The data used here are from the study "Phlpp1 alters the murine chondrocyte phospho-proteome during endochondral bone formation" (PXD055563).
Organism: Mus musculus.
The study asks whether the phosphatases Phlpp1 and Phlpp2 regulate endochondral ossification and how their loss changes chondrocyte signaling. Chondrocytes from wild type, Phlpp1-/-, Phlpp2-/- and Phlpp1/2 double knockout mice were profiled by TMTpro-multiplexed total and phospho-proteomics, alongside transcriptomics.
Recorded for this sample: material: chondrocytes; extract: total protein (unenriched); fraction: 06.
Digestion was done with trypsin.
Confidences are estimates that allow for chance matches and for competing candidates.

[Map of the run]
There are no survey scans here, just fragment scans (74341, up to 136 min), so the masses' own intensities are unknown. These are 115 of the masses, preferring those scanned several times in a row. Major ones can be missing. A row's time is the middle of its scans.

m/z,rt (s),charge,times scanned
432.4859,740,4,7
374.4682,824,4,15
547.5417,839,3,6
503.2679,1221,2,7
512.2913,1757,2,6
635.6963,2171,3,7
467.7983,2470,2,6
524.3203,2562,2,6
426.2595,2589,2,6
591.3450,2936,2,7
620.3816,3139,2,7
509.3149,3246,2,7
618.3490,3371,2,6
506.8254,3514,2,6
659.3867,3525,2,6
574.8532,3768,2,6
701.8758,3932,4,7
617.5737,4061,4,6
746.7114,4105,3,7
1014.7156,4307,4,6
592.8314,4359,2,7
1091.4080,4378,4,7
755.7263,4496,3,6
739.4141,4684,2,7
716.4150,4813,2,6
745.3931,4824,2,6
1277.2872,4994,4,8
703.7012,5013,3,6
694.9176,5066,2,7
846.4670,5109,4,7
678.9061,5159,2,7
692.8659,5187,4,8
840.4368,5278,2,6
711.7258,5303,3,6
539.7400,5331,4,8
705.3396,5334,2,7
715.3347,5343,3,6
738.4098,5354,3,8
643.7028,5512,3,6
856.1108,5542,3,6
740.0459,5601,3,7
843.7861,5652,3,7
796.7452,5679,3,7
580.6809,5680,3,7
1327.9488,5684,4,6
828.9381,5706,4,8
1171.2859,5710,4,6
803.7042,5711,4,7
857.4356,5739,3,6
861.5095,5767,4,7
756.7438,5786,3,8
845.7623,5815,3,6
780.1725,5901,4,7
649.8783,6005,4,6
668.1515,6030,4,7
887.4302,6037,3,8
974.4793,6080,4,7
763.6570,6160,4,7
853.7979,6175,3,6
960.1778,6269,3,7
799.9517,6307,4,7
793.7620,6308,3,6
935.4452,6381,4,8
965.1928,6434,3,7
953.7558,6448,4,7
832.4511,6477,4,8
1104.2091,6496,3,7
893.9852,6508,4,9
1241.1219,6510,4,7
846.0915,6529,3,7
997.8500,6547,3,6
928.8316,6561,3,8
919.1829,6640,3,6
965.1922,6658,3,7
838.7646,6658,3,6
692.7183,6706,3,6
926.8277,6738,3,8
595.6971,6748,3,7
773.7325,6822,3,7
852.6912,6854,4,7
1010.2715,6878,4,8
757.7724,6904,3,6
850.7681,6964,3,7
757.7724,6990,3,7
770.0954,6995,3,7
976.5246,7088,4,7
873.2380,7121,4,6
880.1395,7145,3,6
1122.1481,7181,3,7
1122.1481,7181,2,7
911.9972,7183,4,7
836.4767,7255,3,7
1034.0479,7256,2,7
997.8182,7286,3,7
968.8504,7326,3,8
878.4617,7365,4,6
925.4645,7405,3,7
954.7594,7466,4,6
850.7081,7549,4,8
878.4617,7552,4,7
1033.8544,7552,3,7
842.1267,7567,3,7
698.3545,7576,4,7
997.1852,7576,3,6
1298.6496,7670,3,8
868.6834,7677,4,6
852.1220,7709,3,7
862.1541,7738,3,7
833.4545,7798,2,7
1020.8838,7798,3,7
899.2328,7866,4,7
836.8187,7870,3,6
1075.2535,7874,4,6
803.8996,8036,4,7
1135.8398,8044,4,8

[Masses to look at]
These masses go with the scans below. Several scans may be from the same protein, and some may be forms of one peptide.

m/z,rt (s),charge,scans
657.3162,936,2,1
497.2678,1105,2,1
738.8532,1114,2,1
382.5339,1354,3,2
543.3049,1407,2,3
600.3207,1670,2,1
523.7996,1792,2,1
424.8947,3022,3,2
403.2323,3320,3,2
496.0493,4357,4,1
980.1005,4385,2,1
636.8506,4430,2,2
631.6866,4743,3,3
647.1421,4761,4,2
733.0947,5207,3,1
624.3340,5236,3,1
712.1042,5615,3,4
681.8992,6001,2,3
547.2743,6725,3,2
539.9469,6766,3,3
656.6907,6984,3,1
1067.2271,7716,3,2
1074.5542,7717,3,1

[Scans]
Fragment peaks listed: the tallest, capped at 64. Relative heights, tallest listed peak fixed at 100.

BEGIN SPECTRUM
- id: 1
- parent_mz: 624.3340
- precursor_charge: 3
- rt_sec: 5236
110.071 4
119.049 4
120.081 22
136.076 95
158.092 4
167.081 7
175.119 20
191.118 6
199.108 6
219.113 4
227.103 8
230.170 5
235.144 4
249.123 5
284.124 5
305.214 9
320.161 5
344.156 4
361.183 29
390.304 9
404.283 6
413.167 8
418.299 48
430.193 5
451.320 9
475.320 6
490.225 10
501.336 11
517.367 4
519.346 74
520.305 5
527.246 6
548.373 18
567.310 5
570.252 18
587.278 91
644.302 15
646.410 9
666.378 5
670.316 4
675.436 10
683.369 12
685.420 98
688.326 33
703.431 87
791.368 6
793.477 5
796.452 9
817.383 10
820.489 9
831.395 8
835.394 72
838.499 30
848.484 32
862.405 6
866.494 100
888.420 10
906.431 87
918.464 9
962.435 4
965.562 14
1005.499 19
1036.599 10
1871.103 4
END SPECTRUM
Fragment ions: 175.119 (y1) | 361.183 (y3) | 490.225 (y4) | 587.278 (y5) | 688.326 (y6) | 835.394 (y7) | 906.431 (y8) | 1005.499 (y9) | 418.299 (b1) | 519.346 (b2) | 703.431 (b4) | 866.494 (b5) | 965.562 (b6) | 1036.599 (b7) | 158.092 (y1-NH3) | 344.156 (y3-NH3) | 570.252 (y5-NH3) | 670.316 (y6-H2O) | 817.383 (y7-H2O) | 888.420 (y8-H2O) | 501.336 (b2-H2O) | 685.420 (b4-H2O) | 848.484 (b5-H2O) | 390.304 (a1) | 675.436 (a4) | 838.499 (a5) | 191.118 (internal-AF-CO) | 199.108 (internal-TP) | 219.113 (internal-AF) | 227.103 (internal-PE) | 249.123 (internal-FT) | 284.124 (internal-PEG) | 320.161 (internal-AFT) | 413.167 (internal-PEGE) | 120.081 (imm(F)) | 136.076 (imm(Y)) | 305.214 (whole tag)
Proposed sequence: [+304.2071]-ITPSYVAFTPEGER
Certainty: very strong, 99%
Not ruled out: n/a
From: Endoplasmic reticulum chaperone BiP (Hspa5, P20029)
Looks chimeric with: [+304.2071]-GASYLLMGQVEENR [z=3] - 520.305 (b3) | 683.369 (b4) | 796.452 (b5) | 831.395 (y7) | 962.435 (y8)

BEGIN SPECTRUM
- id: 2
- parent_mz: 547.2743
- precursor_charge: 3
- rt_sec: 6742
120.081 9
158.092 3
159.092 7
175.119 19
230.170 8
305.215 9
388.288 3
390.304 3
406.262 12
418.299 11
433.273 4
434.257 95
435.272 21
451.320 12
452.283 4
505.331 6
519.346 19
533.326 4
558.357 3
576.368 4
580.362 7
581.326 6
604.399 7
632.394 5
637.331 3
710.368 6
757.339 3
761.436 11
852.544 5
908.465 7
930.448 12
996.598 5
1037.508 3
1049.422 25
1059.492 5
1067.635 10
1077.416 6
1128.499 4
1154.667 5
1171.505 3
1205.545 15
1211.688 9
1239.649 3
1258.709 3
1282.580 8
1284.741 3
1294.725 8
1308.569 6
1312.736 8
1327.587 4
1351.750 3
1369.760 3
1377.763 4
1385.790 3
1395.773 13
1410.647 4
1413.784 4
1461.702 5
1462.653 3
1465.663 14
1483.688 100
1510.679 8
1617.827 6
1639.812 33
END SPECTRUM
Fragment ions: 175.119 (y1) | 435.272 (y3) | 908.465 (y7) | 1059.492 (y8) | 452.283 (b1) | 581.326 (b2) | 1205.545 (b7) | 158.092 (y1-NH3) | 1171.505 (y9-NH3) | 1639.812 (p) | 120.081 (imm(F)) | 305.215 (whole tag)
Proposed sequence: [+304.2071]-FEELNMDLFR with a sodium ion in place of a proton (+21.982 Da); the site is not settled
Certainty: weak, 40%
Not ruled out: n/a
From: Endoplasmic reticulum chaperone BiP (Hspa5, P20029), if the peptide is right

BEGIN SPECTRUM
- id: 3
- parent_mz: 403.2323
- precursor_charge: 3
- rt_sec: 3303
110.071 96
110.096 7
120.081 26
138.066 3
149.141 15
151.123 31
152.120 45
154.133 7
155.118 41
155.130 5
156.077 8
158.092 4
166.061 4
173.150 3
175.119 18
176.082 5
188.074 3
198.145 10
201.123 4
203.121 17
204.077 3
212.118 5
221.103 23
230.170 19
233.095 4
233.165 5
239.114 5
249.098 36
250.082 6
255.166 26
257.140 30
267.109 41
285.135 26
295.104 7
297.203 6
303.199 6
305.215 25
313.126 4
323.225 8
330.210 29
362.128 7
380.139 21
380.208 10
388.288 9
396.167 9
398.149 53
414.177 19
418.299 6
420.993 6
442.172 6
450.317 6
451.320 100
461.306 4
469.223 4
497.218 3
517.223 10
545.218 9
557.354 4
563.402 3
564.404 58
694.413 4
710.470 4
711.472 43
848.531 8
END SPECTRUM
Fragment ions: 451.320 (y1) | 564.404 (y2) | 711.472 (y3) | 848.531 (y4) | 497.218 (b4) | 203.121 (a2) | 469.223 (a4) | 380.139 (internal-MEH-H2O) | 396.167 (internal-EHF-H2O) | 398.149 (internal-MEH) | 414.177 (internal-EHF) | 545.218 (internal-MEHF) | 110.071 (imm(H)) | 120.081 (imm(F)) | 305.215 (whole tag)
Proposed sequence: VMEHFIK[+304.2071]
Certainty: strong, 95%
Not ruled out: n/a
From: Endoplasmic reticulum chaperone BiP (Hspa5, P20029)

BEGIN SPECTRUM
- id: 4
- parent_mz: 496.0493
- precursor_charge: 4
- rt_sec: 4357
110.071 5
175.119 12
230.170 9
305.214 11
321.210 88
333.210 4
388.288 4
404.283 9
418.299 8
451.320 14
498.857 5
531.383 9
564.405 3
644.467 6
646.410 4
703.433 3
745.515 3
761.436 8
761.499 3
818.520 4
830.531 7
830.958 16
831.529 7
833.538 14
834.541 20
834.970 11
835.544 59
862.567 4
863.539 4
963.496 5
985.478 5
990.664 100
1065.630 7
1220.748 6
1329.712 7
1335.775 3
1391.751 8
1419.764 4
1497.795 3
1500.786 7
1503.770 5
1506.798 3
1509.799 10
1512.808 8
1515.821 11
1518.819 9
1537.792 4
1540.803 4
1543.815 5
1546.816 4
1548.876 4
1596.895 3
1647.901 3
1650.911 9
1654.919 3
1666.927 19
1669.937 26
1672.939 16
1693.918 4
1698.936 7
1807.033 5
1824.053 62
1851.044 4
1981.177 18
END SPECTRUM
Fragment ions: 451.320 (y1) | 498.857 (y3^2) | 1220.748 (y5) | 1335.775 (y6) | 404.283 (b1) | 646.410 (b3) | 761.436 (b4) | 985.478 (b6) | 1981.177 (p) | 305.214 (whole tag)
Proposed sequence: [+304.2071]-VLEDSDLK[+304.2071]K[+304.2071] and a sodium ion in place of a proton (+21.982 Da), position not fixed by the fragments
Certainty: weak, 40%
Not ruled out: n/a
From: Endoplasmic reticulum chaperone BiP (Hspa5, P20029), if the peptide is right

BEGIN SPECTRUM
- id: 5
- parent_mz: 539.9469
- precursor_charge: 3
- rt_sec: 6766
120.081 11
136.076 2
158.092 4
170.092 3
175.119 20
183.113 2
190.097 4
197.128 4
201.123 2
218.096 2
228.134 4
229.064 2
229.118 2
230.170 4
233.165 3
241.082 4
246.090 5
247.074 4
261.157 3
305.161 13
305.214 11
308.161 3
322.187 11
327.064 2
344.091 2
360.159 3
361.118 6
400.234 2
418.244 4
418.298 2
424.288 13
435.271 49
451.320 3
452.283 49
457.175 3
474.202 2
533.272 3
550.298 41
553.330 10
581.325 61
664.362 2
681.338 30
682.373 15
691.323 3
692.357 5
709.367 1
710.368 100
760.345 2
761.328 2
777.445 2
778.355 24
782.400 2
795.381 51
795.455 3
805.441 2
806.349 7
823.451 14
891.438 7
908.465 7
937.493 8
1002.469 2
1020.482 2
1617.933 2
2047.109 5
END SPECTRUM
Fragment ions: 175.119 (y1) | 322.187 (y2) | 435.271 (y3) | 550.298 (y4) | 681.338 (y5) | 795.381 (y6) | 908.465 (y7) | 452.283 (b1) | 581.325 (b2) | 710.368 (b3) | 823.451 (b4) | 937.493 (b5) | 158.092 (y1-NH3) | 305.161 (y2-NH3) | 418.244 (y3-NH3) | 533.272 (y4-NH3) | 778.355 (y6-NH3) | 891.438 (y7-NH3) | 1020.482 (y8-NH3) | 692.357 (b3-H2O) | 805.441 (b4-H2O) | 424.288 (a1) | 553.330 (a2) | 682.373 (a3) | 795.455 (a4) | 201.123 (internal-DL-CO) | 218.096 (internal-NM-CO) | 228.134 (internal-LN) | 229.118 (internal-DL) | 233.165 (internal-LF-CO) | 246.090 (internal-NM) | 247.074 (internal-MD) | 261.157 (internal-LF) | 360.159 (internal-MDL) | 361.118 (internal-NMD) | 474.202 (internal-LNMD) | 120.081 (imm(F)) | 305.214 (whole tag)
Proposed sequence: [+304.2071]-FEELNMDLFR
Certainty: very strong, 99%
Not ruled out: n/a
From: Endoplasmic reticulum chaperone BiP (Hspa5, P20029)

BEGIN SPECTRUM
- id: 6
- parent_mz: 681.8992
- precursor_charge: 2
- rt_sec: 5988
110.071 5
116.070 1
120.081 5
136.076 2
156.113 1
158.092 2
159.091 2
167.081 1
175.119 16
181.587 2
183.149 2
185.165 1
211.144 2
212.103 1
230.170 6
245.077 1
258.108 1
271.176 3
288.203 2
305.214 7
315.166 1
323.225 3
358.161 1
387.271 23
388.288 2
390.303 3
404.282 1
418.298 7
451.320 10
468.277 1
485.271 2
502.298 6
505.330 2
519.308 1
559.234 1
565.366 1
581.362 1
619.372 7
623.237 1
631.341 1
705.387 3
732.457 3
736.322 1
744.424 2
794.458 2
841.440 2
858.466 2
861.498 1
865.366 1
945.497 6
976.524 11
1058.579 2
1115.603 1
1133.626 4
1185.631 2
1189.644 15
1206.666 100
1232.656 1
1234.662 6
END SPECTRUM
Fragment ions: 175.119 (y1) | 288.203 (y2) | 387.271 (y3) | 502.298 (y4) | 631.341 (y5) | 744.424 (y6) | 858.466 (y7) | 945.497 (y8) | 418.298 (b1) | 505.330 (b2) | 619.372 (b3) | 732.457 (b4) | 861.498 (b5) | 976.524 (b6) | 158.092 (y1-NH3) | 271.176 (y2-NH3) | 485.271 (y4-NH3) | 841.440 (y7-NH3) | 390.303 (a1) | 315.166 (internal-SNL) | 358.161 (internal-LED) | 305.214 (whole tag)
Proposed sequence: [+304.2071]-LSNLEDVLR
Certainty: very strong, 99%
Not ruled out: n/a
From: SUN domain-containing protein 1 (Sun1, Q9D666)

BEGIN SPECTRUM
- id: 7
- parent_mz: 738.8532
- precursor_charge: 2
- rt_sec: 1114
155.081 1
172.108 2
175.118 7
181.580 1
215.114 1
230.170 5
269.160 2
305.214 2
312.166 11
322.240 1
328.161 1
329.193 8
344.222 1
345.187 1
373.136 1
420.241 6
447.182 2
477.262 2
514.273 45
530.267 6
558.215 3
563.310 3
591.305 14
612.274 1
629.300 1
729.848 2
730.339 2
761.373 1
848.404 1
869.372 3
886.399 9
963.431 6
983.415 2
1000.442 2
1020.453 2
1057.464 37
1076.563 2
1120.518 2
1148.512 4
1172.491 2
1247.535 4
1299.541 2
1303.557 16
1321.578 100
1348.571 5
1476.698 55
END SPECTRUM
Fragment ions: 175.118 (y1) | 329.193 (y3) | 514.273 (y5) | 629.300 (y6) | 886.399 (y9) | 1000.442 (y10) | 1057.464 (y11) | 420.241 (b1) | 477.262 (b2) | 591.305 (b3) | 761.373 (b5) | 848.404 (b6) | 963.431 (b7) | 1020.453 (b8) | 1148.512 (b9) | 215.114 (y2-NH3) | 312.166 (y3-NH3) | 612.274 (y6-NH3) | 869.372 (y9-NH3) | 983.415 (y10-NH3) | 563.310 (a3) | 1120.518 (a9) | 729.848 (p-H2O^2) | 730.339 (p-NH3^2) | 1476.698 (p) | 155.081 (internal-PG) | 373.136 (internal-P[+15.9949]GSD) | 558.215 (internal-P[+15.9949]GSDGQ) | 305.214 (whole tag)
Proposed sequence: [+304.2071]-DGNP[+15.9949]GSDGQPGR
Certainty: moderate, 75%
Not ruled out: n/a
From: Collagen alpha-1(III) chain (Col3a1, P08121), if the peptide is right

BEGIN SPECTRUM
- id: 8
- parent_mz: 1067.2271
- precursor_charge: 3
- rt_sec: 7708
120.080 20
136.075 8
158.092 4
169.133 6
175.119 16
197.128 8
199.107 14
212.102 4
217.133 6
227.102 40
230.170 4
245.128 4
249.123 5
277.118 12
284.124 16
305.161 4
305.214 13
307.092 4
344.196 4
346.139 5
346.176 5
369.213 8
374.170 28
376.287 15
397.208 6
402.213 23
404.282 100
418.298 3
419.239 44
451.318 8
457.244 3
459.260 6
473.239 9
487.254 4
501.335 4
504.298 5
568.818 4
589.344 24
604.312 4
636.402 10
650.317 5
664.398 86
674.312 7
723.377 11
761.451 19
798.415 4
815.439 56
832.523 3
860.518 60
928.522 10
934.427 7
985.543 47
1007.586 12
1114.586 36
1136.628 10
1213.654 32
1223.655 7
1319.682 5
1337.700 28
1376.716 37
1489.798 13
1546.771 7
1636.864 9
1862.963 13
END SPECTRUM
Fragment ions: 175.119 (y1) | 419.239 (y3) | 589.344 (y5) | 815.439 (y7) | 928.522 (y8) | 985.543 (y9) | 1114.586 (y10) | 1213.654 (y11) | 1376.716 (y12) | 1489.798 (y13) | 1636.864 (y14) | 1862.963 (y16) | 404.282 (b1) | 501.335 (b2) | 664.398 (b3) | 761.451 (b4) | 860.518 (b5) | 1007.586 (b6) | 1136.628 (b7) | 1223.655 (b8) | 1337.700 (b9) | 158.092 (y1-NH3) | 305.161 (y2-NH3) | 402.213 (y3-NH3) | 798.415 (y7-NH3) | 1319.682 (b9-H2O) | 1546.771 (b11-NH3) | 376.287 (a1) | 636.402 (a3) | 832.523 (a5) | 169.133 (internal-PV-CO) | 197.128 (internal-PV) | 199.107 (internal-PE-CO) | 212.102 (internal-NP) | 217.133 (internal-PF-CO) | 227.102 (internal-PE) | 245.128 (internal-PF) | 249.123 (internal-FE-CO) | 277.118 (internal-FE) | 284.124 (internal-PEG) | 344.196 (internal-PVF) | 374.170 (internal-PEF) | 397.208 (internal-EGLP) | 457.244 (internal-PYPV) | 473.239 (internal-PVFE) | 487.254 (internal-PEFL) | 604.312 (internal-PYPVF) | 650.317 (internal-PEFLY) | 674.312 (internal-PVFESN) | 120.080 (imm(F)) | 136.075 (imm(Y)) | 305.214 (whole tag)
Proposed sequence: [+304.2071]-VPYPVFESNPEFLYVEGLPEGIPFR
Certainty: very strong, 99%
Not ruled out: n/a
From: General transcription factor II-I (Gtf2i, Q9ESZ8)

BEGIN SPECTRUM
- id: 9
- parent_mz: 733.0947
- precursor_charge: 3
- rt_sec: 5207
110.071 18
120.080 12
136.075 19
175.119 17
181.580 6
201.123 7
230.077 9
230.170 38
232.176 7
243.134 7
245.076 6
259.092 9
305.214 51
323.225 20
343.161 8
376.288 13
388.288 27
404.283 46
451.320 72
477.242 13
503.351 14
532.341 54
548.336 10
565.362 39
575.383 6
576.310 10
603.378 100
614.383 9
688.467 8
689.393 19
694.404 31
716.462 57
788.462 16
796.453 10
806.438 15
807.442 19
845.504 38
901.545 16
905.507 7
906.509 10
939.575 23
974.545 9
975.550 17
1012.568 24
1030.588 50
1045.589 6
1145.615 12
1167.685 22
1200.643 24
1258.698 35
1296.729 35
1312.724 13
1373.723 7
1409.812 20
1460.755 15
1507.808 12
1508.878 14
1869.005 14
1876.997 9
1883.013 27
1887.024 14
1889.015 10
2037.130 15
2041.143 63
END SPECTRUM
Fragment ions: 175.119 (y1) | 477.242 (y5) | 576.310 (y6) | 689.393 (y7) | 788.462 (y8) | 901.545 (y9) | 1030.588 (y10) | 1145.615 (y11) | 1258.698 (y12) | 1373.723 (y13) | 1460.755 (y14) | 939.575 (b3) | 1167.685 (b5) | 1296.729 (b6) | 1409.812 (b7) | 1508.878 (b8) | 1012.568 (y10-H2O) | 305.214 (whole tag)
Proposed sequence: [+304.2071]-K[+304.2071]SDIDEIVLVGGSTR
Certainty: very strong, 99%
Not ruled out: n/a
From: Endoplasmic reticulum chaperone BiP (Hspa5, P20029)
Looks chimeric with: [+304.2071]-VQALEEANNDLENK[+304.2071] [z=3] - 451.320 (y1) | 532.341 (b2) | 565.362 (y2) | 603.378 (b3) | 694.404 (y3) | 716.462 (b4) | 845.504 (b5) | 974.545 (b6) | 1045.589 (b7)

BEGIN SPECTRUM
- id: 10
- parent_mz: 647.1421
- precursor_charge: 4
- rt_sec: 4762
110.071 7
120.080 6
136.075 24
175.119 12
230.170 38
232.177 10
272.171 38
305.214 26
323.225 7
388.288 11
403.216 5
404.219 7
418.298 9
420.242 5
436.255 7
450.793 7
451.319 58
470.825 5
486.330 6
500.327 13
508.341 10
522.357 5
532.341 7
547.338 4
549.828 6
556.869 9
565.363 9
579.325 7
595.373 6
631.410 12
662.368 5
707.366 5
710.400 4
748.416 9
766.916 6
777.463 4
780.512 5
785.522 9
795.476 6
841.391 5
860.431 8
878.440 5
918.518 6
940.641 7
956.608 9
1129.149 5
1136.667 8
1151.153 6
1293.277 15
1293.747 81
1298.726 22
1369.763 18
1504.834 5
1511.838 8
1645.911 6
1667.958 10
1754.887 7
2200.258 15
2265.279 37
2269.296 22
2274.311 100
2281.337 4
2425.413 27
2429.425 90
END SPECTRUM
Fragment ions: 451.319 (y1) | 940.641 (y3) | 470.825 (y3^2) | 436.255 (b1) | 549.828 (b4^2) | 1298.726 (b6) | 1369.763 (b7) | 766.916 (b8^2) | 1645.911 (b9) | 1293.277 (p^2) | 136.075 (imm(Y)) | 305.214 (whole tag)
Proposed sequence: [+304.2071]-MK[+304.2071]ETAEAYLGK[+304.2071]K[+304.2071]
Certainty: very strong, 99%
Not ruled out: n/a
From: Endoplasmic reticulum chaperone BiP (Hspa5, P20029)

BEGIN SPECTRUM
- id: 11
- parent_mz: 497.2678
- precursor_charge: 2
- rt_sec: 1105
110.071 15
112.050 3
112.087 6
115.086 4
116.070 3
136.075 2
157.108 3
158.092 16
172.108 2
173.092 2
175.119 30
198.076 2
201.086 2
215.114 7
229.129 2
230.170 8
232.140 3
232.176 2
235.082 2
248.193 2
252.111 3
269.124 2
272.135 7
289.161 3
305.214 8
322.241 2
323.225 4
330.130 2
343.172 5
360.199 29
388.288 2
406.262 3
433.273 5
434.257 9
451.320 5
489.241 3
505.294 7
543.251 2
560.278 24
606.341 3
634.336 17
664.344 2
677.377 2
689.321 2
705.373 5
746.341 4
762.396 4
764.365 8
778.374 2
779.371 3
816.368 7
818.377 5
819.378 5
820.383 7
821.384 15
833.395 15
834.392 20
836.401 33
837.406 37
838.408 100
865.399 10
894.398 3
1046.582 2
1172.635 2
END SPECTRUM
Fragment ions: 175.119 (y1) | 232.140 (y2) | 289.161 (y3) | 360.199 (y4) | 489.241 (y5) | 560.278 (y6) | 434.257 (b1) | 505.294 (b2) | 634.336 (b3) | 705.373 (b4) | 762.396 (b5) | 157.108 (y1-H2O) | 158.092 (y1-NH3) | 215.114 (y2-NH3) | 272.135 (y3-NH3) | 343.172 (y4-NH3) | 543.251 (y6-NH3) | 406.262 (a1) | 606.341 (a3) | 677.377 (a4) | 112.087 (imm(R-NH3)) | 305.214 (whole tag)
Proposed sequence: [+304.2071]-EAEAGGR
Certainty: very strong, 99%
Not ruled out: n/a
From: Putative RNA-binding protein 15B (Rbm15b, Q6PHZ5)

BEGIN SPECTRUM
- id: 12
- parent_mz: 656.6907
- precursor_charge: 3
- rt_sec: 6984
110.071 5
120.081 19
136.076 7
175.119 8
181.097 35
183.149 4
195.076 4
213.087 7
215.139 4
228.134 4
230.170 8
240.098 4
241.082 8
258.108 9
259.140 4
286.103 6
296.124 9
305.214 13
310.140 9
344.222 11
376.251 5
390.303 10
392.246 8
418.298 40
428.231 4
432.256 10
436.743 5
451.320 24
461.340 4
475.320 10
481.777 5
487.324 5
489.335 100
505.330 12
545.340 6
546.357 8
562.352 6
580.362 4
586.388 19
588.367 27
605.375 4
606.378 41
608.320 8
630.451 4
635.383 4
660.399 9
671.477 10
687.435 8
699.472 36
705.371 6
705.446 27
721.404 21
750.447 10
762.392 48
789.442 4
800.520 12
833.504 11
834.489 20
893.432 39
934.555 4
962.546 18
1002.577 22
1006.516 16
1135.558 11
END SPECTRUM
Fragment ions: 175.119 (y1) | 432.256 (y4) | 545.340 (y5) | 705.371 (y6) | 762.392 (y7) | 893.432 (y8) | 1006.516 (y9) | 1135.558 (y10) | 392.246 (b1) | 505.330 (b2) | 606.378 (b3) | 705.446 (b4) | 833.504 (b5) | 962.546 (b6) | 259.140 (y2-NH3) | 487.324 (b2-H2O) | 588.367 (b3-H2O) | 687.435 (b4-H2O) | 934.555 (a6) | 305.214 (whole tag)
Proposed sequence: [+304.2071]-SITVQELMGC[+57.0215]LGVTR
Certainty: very strong, 99%
Not ruled out: n/a
From: SPARC-related modular calcium-binding protein 2 (Smoc2, Q8CD91)

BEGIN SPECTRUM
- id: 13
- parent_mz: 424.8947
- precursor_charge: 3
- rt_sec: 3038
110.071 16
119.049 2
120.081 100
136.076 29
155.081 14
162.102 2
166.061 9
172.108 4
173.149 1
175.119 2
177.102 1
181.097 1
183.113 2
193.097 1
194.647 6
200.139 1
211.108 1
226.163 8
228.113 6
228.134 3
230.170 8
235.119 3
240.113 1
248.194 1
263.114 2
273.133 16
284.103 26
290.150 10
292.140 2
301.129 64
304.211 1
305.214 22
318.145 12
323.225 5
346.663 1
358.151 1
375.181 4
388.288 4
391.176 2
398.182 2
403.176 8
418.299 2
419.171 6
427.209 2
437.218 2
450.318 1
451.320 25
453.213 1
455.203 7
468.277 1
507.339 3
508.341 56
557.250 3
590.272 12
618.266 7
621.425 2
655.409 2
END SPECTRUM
Fragment ions: 451.320 (y1) | 226.163 (y1^2) | 508.341 (y2) | 655.409 (y3) | 301.129 (b2) | 398.182 (b3) | 455.203 (b4) | 618.266 (b5) | 273.133 (a2) | 427.209 (a4) | 590.272 (a5) | 155.081 (internal-PG) | 235.119 (internal-HP) | 292.140 (internal-HPG) | 318.145 (internal-PGY) | 110.071 (imm(H)) | 120.081 (imm(F)) | 136.076 (imm(Y)) | 305.214 (whole tag)
Proposed sequence: YHPGYFGK[+304.2071]
Certainty: very strong, 99%
Not ruled out: n/a
From: Large ribosomal subunit protein uL15 (Rpl27a, P14115)

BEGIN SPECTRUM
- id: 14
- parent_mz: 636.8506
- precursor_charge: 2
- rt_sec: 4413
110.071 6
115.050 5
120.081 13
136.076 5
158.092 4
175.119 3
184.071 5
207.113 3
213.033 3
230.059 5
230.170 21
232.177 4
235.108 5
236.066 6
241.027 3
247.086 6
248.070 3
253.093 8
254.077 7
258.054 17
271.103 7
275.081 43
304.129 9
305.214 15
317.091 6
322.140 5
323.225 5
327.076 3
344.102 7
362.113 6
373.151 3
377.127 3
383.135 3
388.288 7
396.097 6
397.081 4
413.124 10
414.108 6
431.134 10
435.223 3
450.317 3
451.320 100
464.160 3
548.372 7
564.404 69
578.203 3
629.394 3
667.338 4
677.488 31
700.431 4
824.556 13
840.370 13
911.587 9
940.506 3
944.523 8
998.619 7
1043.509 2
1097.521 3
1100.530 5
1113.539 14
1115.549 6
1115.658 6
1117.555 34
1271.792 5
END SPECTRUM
Fragment ions: 451.320 (y1) | 564.404 (y2) | 677.488 (y3) | 824.556 (y4) | 911.587 (y5) | 998.619 (y6) | 275.081 (b2) | 362.113 (b3) | 258.054 (b2-NH3) | 344.102 (b3-H2O) | 431.134 (b4-H2O) | 578.203 (b5-H2O) | 247.086 (a2) | 207.113 (internal-SF-CO) | 230.059 (internal-C[+57.0215]S-H2O) | 235.108 (internal-SF) | 248.070 (internal-C[+57.0215]S) | 304.129 (internal-SSF-H2O) | 322.140 (internal-SSF) | 435.223 (internal-SSFL) | 120.081 (imm(F)) | 305.214 (whole tag)
Proposed sequence: NC[+57.0215]SSFLIK[+304.2071]
Certainty: very strong, 99%
Not ruled out: n/a
From: Large ribosomal subunit protein eL28 (Rpl28, P41105)

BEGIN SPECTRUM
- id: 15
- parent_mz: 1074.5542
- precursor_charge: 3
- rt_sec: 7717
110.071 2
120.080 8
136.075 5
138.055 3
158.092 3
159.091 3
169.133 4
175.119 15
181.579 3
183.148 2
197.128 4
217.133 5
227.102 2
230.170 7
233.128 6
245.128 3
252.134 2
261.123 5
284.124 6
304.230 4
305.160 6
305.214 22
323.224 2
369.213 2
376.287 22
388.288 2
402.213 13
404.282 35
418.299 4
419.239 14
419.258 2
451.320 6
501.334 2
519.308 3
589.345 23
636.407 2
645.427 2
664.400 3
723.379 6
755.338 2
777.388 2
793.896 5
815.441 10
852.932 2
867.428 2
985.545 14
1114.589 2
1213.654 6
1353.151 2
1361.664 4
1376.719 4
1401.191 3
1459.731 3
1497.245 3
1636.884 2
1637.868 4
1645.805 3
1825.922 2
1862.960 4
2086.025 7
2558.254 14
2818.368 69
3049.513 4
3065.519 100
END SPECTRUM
Compared with scan 8, the neutral mass is about 21.98 Da heavier. Recurring here: scan 8's y3, y5, y7, y9, y10, y11, y12 and y14.
Fragment ions: 175.119 (y1) | 419.239 (y3) | 589.345 (y5) | 815.441 (y7) | 985.545 (y9) | 1114.589 (y10) | 1213.654 (y11) | 1376.719 (y12) | 1636.884 (y14) | 2086.025 (y18) | 2558.254 (y22) | 2818.368 (y24) | 404.282 (b1) | 501.334 (b2) | 664.400 (b3) | 158.092 (y1-NH3) | 305.160 (y2-NH3) | 402.213 (y3-NH3) | 376.287 (a1) | 636.407 (a3) | 169.133 (internal-PV-CO) | 197.128 (internal-PV) | 217.133 (internal-PF-CO) | 227.102 (internal-PE) | 233.128 (internal-PY-CO) | 245.128 (internal-PF) | 261.123 (internal-PY) | 284.124 (internal-PEG) | 120.080 (imm(F)) | 136.075 (imm(Y)) | 305.214 (whole tag)
Proposed sequence: [+304.2071]-VPYPVFESNPEFLYVEGLPEGIPFR and a sodium ion in place of a proton (+21.982 Da), position not fixed by the fragments
Certainty: strong, 90%
Not ruled out: n/a
From: General transcription factor II-I (Gtf2i, Q9ESZ8)

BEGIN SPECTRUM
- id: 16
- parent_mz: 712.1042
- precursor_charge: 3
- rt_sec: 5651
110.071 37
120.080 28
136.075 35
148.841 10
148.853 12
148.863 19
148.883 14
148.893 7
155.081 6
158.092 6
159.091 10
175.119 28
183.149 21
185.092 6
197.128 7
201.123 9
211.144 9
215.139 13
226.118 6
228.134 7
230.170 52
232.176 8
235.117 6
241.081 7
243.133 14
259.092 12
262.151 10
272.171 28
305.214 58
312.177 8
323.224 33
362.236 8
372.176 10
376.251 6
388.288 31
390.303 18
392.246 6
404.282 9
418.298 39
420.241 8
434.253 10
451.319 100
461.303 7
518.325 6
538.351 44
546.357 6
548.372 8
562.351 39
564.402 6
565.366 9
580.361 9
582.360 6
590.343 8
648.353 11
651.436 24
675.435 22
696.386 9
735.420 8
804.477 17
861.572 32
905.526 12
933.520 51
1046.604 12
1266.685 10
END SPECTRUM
Fragment ions: 451.319 (y1) | 538.351 (y2) | 651.436 (y3) | 861.572 (y5) | 562.351 (b2) | 675.435 (b3) | 804.477 (b4) | 933.520 (b5) | 1046.604 (b6) | 905.526 (a5) | 372.176 (internal-ELE) | 305.214 (whole tag)
Proposed sequence: K[+304.2071]ELEEIVQPIISK[+304.2071]
Certainty: very strong, 99%
Not ruled out: n/a
From: Endoplasmic reticulum chaperone BiP (Hspa5, P20029)

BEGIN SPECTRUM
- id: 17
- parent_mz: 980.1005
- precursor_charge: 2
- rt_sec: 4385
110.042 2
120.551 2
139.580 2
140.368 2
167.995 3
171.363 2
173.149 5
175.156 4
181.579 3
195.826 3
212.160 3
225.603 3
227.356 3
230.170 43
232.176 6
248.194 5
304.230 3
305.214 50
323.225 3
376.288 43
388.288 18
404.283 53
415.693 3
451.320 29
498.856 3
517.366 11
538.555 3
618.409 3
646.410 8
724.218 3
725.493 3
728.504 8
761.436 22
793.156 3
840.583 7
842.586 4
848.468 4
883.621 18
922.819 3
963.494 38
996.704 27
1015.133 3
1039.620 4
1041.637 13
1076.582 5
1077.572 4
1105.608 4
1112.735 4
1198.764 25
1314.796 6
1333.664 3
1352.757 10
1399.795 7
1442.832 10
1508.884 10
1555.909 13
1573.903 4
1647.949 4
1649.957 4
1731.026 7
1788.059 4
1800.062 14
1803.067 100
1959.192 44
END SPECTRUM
Fragment ions: 451.320 (y1) | 883.621 (y2) | 996.704 (y3) | 1198.764 (y5) | 1442.832 (y7) | 1555.909 (y8) | 404.283 (b1) | 517.366 (b2) | 646.410 (b3) | 761.436 (b4) | 848.468 (b5) | 963.494 (b6) | 1076.582 (b7) | 1508.884 (b8) | 376.288 (a1) | 618.409 (a3) | 1959.192 (p) | 305.214 (whole tag)
Proposed sequence: [+304.2071]-VLEDSDLK[+304.2071]K[+304.2071]
Certainty: very strong, 99%
Not ruled out: n/a
From: Endoplasmic reticulum chaperone BiP (Hspa5, P20029)

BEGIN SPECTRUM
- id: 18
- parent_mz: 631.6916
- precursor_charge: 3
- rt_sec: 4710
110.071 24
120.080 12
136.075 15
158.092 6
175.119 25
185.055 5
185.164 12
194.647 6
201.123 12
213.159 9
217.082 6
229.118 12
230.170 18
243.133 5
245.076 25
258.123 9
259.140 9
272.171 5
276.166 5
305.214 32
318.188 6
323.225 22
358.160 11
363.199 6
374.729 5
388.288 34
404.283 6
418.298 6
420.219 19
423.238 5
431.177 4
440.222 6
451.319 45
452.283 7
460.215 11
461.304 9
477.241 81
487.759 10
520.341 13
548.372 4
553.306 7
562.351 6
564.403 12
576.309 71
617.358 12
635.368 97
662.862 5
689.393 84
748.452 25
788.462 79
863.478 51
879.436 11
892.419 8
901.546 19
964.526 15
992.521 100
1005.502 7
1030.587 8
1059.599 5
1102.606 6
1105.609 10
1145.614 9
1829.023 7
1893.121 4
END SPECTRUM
Against scan 9, this peptide measures about 304.21 Da lighter. The peaks in common include that scan's y1, y5, y6, y7, y8, y9, y10 and y11. Shifted by that mass: scan 9's b3 to 635.368, b5 to 863.478, b6 to 992.521, b7 to 1105.609.
Fragment ions: 175.119 (y1) | 276.166 (y2) | 363.199 (y3) | 420.219 (y4) | 477.241 (y5) | 576.309 (y6) | 689.393 (y7) | 788.462 (y8) | 901.546 (y9) | 1030.587 (y10) | 1145.614 (y11) | 520.341 (b2) | 635.368 (b3) | 318.188 (b3^2) | 748.452 (b4) | 374.729 (b4^2) | 863.478 (b5) | 992.521 (b6) | 1105.609 (b7) | 553.306 (b7^2) | 158.092 (y1-NH3) | 259.140 (y2-NH3) | 460.215 (y5-NH3) | 617.358 (b3-H2O) | 423.238 (b5-H2O^2) | 487.759 (b6-H2O^2) | 964.526 (a6) | 185.164 (internal-IV-CO) | 201.123 (internal-DI-CO) | 213.159 (internal-IV) | 217.082 (internal-DE-CO) | 229.118 (internal-DI) | 243.133 (internal-EI) | 245.076 (internal-DE) | 358.160 (internal-IDE) | 431.177 (internal-SDID) | 305.214 (whole tag)
Proposed sequence: K[+304.2071]SDIDEIVLVGGSTR
Certainty: strong, 95%
Not ruled out: n/a
From: Endoplasmic reticulum chaperone BiP (Hspa5, P20029)

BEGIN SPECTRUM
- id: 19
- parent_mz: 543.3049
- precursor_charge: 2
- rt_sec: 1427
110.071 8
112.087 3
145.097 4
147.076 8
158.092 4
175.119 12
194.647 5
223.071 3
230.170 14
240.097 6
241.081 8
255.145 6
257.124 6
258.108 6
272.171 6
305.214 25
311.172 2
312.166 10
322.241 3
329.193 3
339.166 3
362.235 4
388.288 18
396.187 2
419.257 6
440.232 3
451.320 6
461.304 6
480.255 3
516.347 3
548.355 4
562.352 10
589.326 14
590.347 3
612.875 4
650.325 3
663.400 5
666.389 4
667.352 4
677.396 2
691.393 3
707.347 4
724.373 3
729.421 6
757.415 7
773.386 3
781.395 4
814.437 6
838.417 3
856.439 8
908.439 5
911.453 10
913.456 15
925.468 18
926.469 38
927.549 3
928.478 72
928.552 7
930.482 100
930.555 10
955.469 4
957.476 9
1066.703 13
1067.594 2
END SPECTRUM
Fragment ions: 175.119 (y1) | 272.171 (y2) | 329.193 (y3) | 667.352 (y7) | 724.373 (y8) | 362.235 (b1) | 419.257 (b2) | 589.326 (b4) | 757.415 (b6) | 814.437 (b7) | 158.092 (y1-NH3) | 255.145 (y2-NH3) | 312.166 (y3-NH3) | 480.255 (y5-NH3) | 650.325 (y7-NH3) | 707.347 (y8-NH3) | 729.421 (a6) | 112.087 (imm(R-NH3)) | 305.214 (whole tag)
Proposed sequence: [+304.2071]-GGP[+15.9949]GPAGPR
Certainty: moderate, 75%
Not ruled out: n/a
From: Collagen alpha-1(III) chain (Col3a1, P08121), if the peptide is right

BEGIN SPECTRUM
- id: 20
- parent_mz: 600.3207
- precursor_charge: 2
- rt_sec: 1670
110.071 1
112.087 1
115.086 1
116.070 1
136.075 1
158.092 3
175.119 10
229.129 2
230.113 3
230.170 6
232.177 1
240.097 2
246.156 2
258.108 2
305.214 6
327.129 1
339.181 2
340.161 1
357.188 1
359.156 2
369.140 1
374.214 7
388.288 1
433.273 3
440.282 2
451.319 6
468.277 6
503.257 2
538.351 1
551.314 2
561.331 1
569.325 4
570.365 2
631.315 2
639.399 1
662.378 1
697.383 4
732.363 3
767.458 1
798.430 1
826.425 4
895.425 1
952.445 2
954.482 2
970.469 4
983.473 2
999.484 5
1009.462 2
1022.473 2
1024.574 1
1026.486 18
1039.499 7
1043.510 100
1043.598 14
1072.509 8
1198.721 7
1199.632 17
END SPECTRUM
Fragment ions: 175.119 (y1) | 246.156 (y2) | 374.214 (y3) | 503.257 (y4) | 631.315 (y5) | 732.363 (y6) | 468.277 (b1) | 569.325 (b2) | 697.383 (b3) | 826.425 (b4) | 954.482 (b5) | 158.092 (y1-NH3) | 229.129 (y2-NH3) | 357.188 (y3-NH3) | 551.314 (b2-H2O) | 440.282 (a1) | 798.430 (a4) | 1199.632 (p) | 112.087 (imm(R-NH3)) | 136.075 (imm(Y)) | 305.214 (whole tag)
Proposed sequence: [+304.2071]-YTQEQAR
Certainty: very strong, 99%
Not ruled out: n/a
From: SPARC-related modular calcium-binding protein 2 (Smoc2, Q8CD91)

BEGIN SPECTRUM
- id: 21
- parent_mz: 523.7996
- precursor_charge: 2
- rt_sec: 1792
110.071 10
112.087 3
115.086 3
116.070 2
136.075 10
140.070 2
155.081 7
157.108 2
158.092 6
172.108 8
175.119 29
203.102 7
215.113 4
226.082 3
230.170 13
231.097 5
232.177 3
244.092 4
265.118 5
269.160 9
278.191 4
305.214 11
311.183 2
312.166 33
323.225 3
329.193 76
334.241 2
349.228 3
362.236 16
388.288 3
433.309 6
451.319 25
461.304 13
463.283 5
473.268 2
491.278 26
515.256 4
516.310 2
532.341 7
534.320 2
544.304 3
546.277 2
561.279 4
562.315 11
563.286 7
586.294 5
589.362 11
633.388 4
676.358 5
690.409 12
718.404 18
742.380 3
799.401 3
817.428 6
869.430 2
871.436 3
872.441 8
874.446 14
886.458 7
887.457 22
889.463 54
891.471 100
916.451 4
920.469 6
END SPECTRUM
Fragment ions: 175.119 (y1) | 329.193 (y3) | 515.256 (y5) | 586.294 (y6) | 362.236 (b1) | 461.304 (b2) | 532.341 (b3) | 589.362 (b4) | 718.404 (b5) | 157.108 (y1-H2O) | 158.092 (y1-NH3) | 215.113 (y2-NH3) | 311.183 (y3-H2O) | 312.166 (y3-NH3) | 334.241 (a1) | 433.309 (a2) | 690.409 (a5) | 112.087 (imm(R-NH3)) | 305.214 (whole tag)
Proposed sequence: [+304.2071]-GVAGEPGR
Certainty: very strong, 99%
Not ruled out: n/a
From: Collagen alpha-1(III) chain (Col3a1, P08121)

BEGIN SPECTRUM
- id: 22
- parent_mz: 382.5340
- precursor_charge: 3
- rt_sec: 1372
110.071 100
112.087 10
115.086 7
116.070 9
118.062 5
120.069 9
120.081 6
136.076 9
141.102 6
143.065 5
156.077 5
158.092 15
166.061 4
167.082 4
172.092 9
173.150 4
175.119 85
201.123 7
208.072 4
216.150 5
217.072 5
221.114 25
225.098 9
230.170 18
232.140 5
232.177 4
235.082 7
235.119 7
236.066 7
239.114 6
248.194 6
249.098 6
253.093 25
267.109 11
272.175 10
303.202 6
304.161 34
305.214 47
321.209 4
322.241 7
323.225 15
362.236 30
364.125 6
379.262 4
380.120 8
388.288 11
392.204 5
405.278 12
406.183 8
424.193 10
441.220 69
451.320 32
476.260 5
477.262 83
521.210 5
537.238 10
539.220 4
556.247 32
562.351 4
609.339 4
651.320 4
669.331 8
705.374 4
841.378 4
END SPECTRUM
Fragment ions: 175.119 (y1) | 304.161 (y2) | 441.220 (y3) | 221.114 (y3^2) | 556.247 (y4) | 669.331 (y5) | 362.236 (b1) | 477.262 (b2) | 705.374 (b4) | 158.092 (y1-NH3) | 424.193 (y3-NH3) | 539.220 (y4-NH3) | 651.320 (y5-H2O) | 562.351 (a3) | 225.098 (internal-N[+0.9840]H-CO) | 239.114 (internal-HE-CO) | 249.098 (internal-HE-H2O) | 253.093 (internal-N[+0.9840]H) | 267.109 (internal-HE) | 110.071 (imm(H)) | 112.087 (imm(R-NH3)) | 305.214 (whole tag)
Proposed sequence: [+304.2071]-GDIN[+0.9840]HER
Certainty: very strong, 99%
Not ruled out: n/a
From: Sodium/potassium-transporting ATPase subunit beta-1 (Atp1b1, P14094)

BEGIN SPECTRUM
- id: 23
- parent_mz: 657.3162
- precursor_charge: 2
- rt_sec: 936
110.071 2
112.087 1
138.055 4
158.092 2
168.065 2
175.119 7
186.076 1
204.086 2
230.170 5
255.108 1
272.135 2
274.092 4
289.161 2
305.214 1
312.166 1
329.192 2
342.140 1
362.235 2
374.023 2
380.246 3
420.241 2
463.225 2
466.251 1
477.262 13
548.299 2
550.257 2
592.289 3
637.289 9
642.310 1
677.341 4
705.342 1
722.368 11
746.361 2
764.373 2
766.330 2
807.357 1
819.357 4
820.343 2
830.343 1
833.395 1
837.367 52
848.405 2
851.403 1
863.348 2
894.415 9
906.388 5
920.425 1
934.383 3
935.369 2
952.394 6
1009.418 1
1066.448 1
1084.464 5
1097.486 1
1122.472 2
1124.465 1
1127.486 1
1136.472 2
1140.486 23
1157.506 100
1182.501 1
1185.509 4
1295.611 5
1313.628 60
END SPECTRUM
Fragment ions: 175.119 (y1) | 289.161 (y2) | 463.225 (y4) | 550.257 (y5) | 637.289 (y6) | 766.330 (y7) | 837.367 (y8) | 952.394 (y9) | 362.235 (b1) | 477.262 (b2) | 548.299 (b3) | 677.341 (b4) | 764.373 (b5) | 851.403 (b6) | 158.092 (y1-NH3) | 272.135 (y2-NH3) | 819.357 (y8-H2O) | 820.343 (y8-NH3) | 934.383 (y9-H2O) | 935.369 (y9-NH3) | 746.361 (b5-H2O) | 833.395 (b6-H2O) | 920.425 (b7-H2O) | 1313.628 (p) | 112.087 (imm(R-NH3)) | 305.214 (whole tag)
Proposed sequence: [+304.2071]-GN[+0.9840]AESSSSNR
Certainty: very strong, 99%
Not ruled out: n/a
From: SPARC-related modular calcium-binding protein 2 (Smoc2, Q8CD91)

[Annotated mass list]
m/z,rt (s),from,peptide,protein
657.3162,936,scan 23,[+304.2071]-GN[+0.9840]AESSSSNR,Smoc2
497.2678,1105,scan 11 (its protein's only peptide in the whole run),[+304.2071]-EAEAGGR,Rbm15b (rests on one peptide)
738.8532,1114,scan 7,[+304.2071]-DGNP[+15.9949]GSDGQPGR (uncertain),"Col3a1, if the peptide is right"
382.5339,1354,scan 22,[+304.2071]-GDIN[+0.9840]HER,Atp1b1
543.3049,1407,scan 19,[+304.2071]-GGP[+15.9949]GPAGPR (uncertain),"Col3a1, if the peptide is right"
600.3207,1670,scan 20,[+304.2071]-YTQEQAR,Smoc2
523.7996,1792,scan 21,[+304.2071]-GVAGEPGR,Col3a1
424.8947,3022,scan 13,YHPGYFGK[+304.2071],Rpl27a
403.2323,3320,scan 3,VMEHFIK[+304.2071],Hspa5
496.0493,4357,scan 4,"[+304.2071]-VLEDSDLK[+304.2071]K[+304.2071], carrying a sodium ion in place of a proton (+21.982 Da) at an undetermined site (only a guess)","Hspa5, if the peptide is right"
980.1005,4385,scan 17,[+304.2071]-VLEDSDLK[+304.2071]K[+304.2071],Hspa5
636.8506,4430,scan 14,NC[+57.0215]SSFLIK[+304.2071],Rpl28
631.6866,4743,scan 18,K[+304.2071]SDIDEIVLVGGSTR,Hspa5
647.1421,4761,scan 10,[+304.2071]-MK[+304.2071]ETAEAYLGK[+304.2071]K[+304.2071],Hspa5
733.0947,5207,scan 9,[+304.2071]-K[+304.2071]SDIDEIVLVGGSTR,Hspa5
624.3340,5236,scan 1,[+304.2071]-ITPSYVAFTPEGER,Hspa5
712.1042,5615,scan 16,K[+304.2071]ELEEIVQPIISK[+304.2071],Hspa5
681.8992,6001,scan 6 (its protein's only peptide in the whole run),[+304.2071]-LSNLEDVLR,Sun1 (rests on one peptide)
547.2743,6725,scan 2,"[+304.2071]-FEELNMDLFR, carrying a sodium ion in place of a proton (+21.982 Da) at an undetermined site (only a guess)","Hspa5, if the peptide is right"
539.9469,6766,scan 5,[+304.2071]-FEELNMDLFR,Hspa5
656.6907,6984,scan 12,[+304.2071]-SITVQELMGC[+57.0215]LGVTR,Smoc2
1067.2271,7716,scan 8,[+304.2071]-VPYPVFESNPEFLYVEGLPEGIPFR,Gtf2i
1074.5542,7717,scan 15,"[+304.2071]-VPYPVFESNPEFLYVEGLPEGIPFR plus a sodium ion in place of a proton (+21.982 Da), site not determined",Gtf2i

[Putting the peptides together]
- Scans 1, 3, 5, 9, 10, 16, 17 and 18: 7 peptides of Endoplasmic reticulum chaperone BiP (Hspa5, P20029). These scans cover residues 62-75, 154-165, 263-269, 328-337, 346-368 and 622-634 of its 655 residues. Scans 2 and 4 may belong here too.
- Scans 12, 20 and 23: 3 peptides of SPARC-related modular calcium-binding protein 2 (Smoc2, Q8CD91). These scans cover residues 96-102, 403-417 and 432-441 of its 447 residues.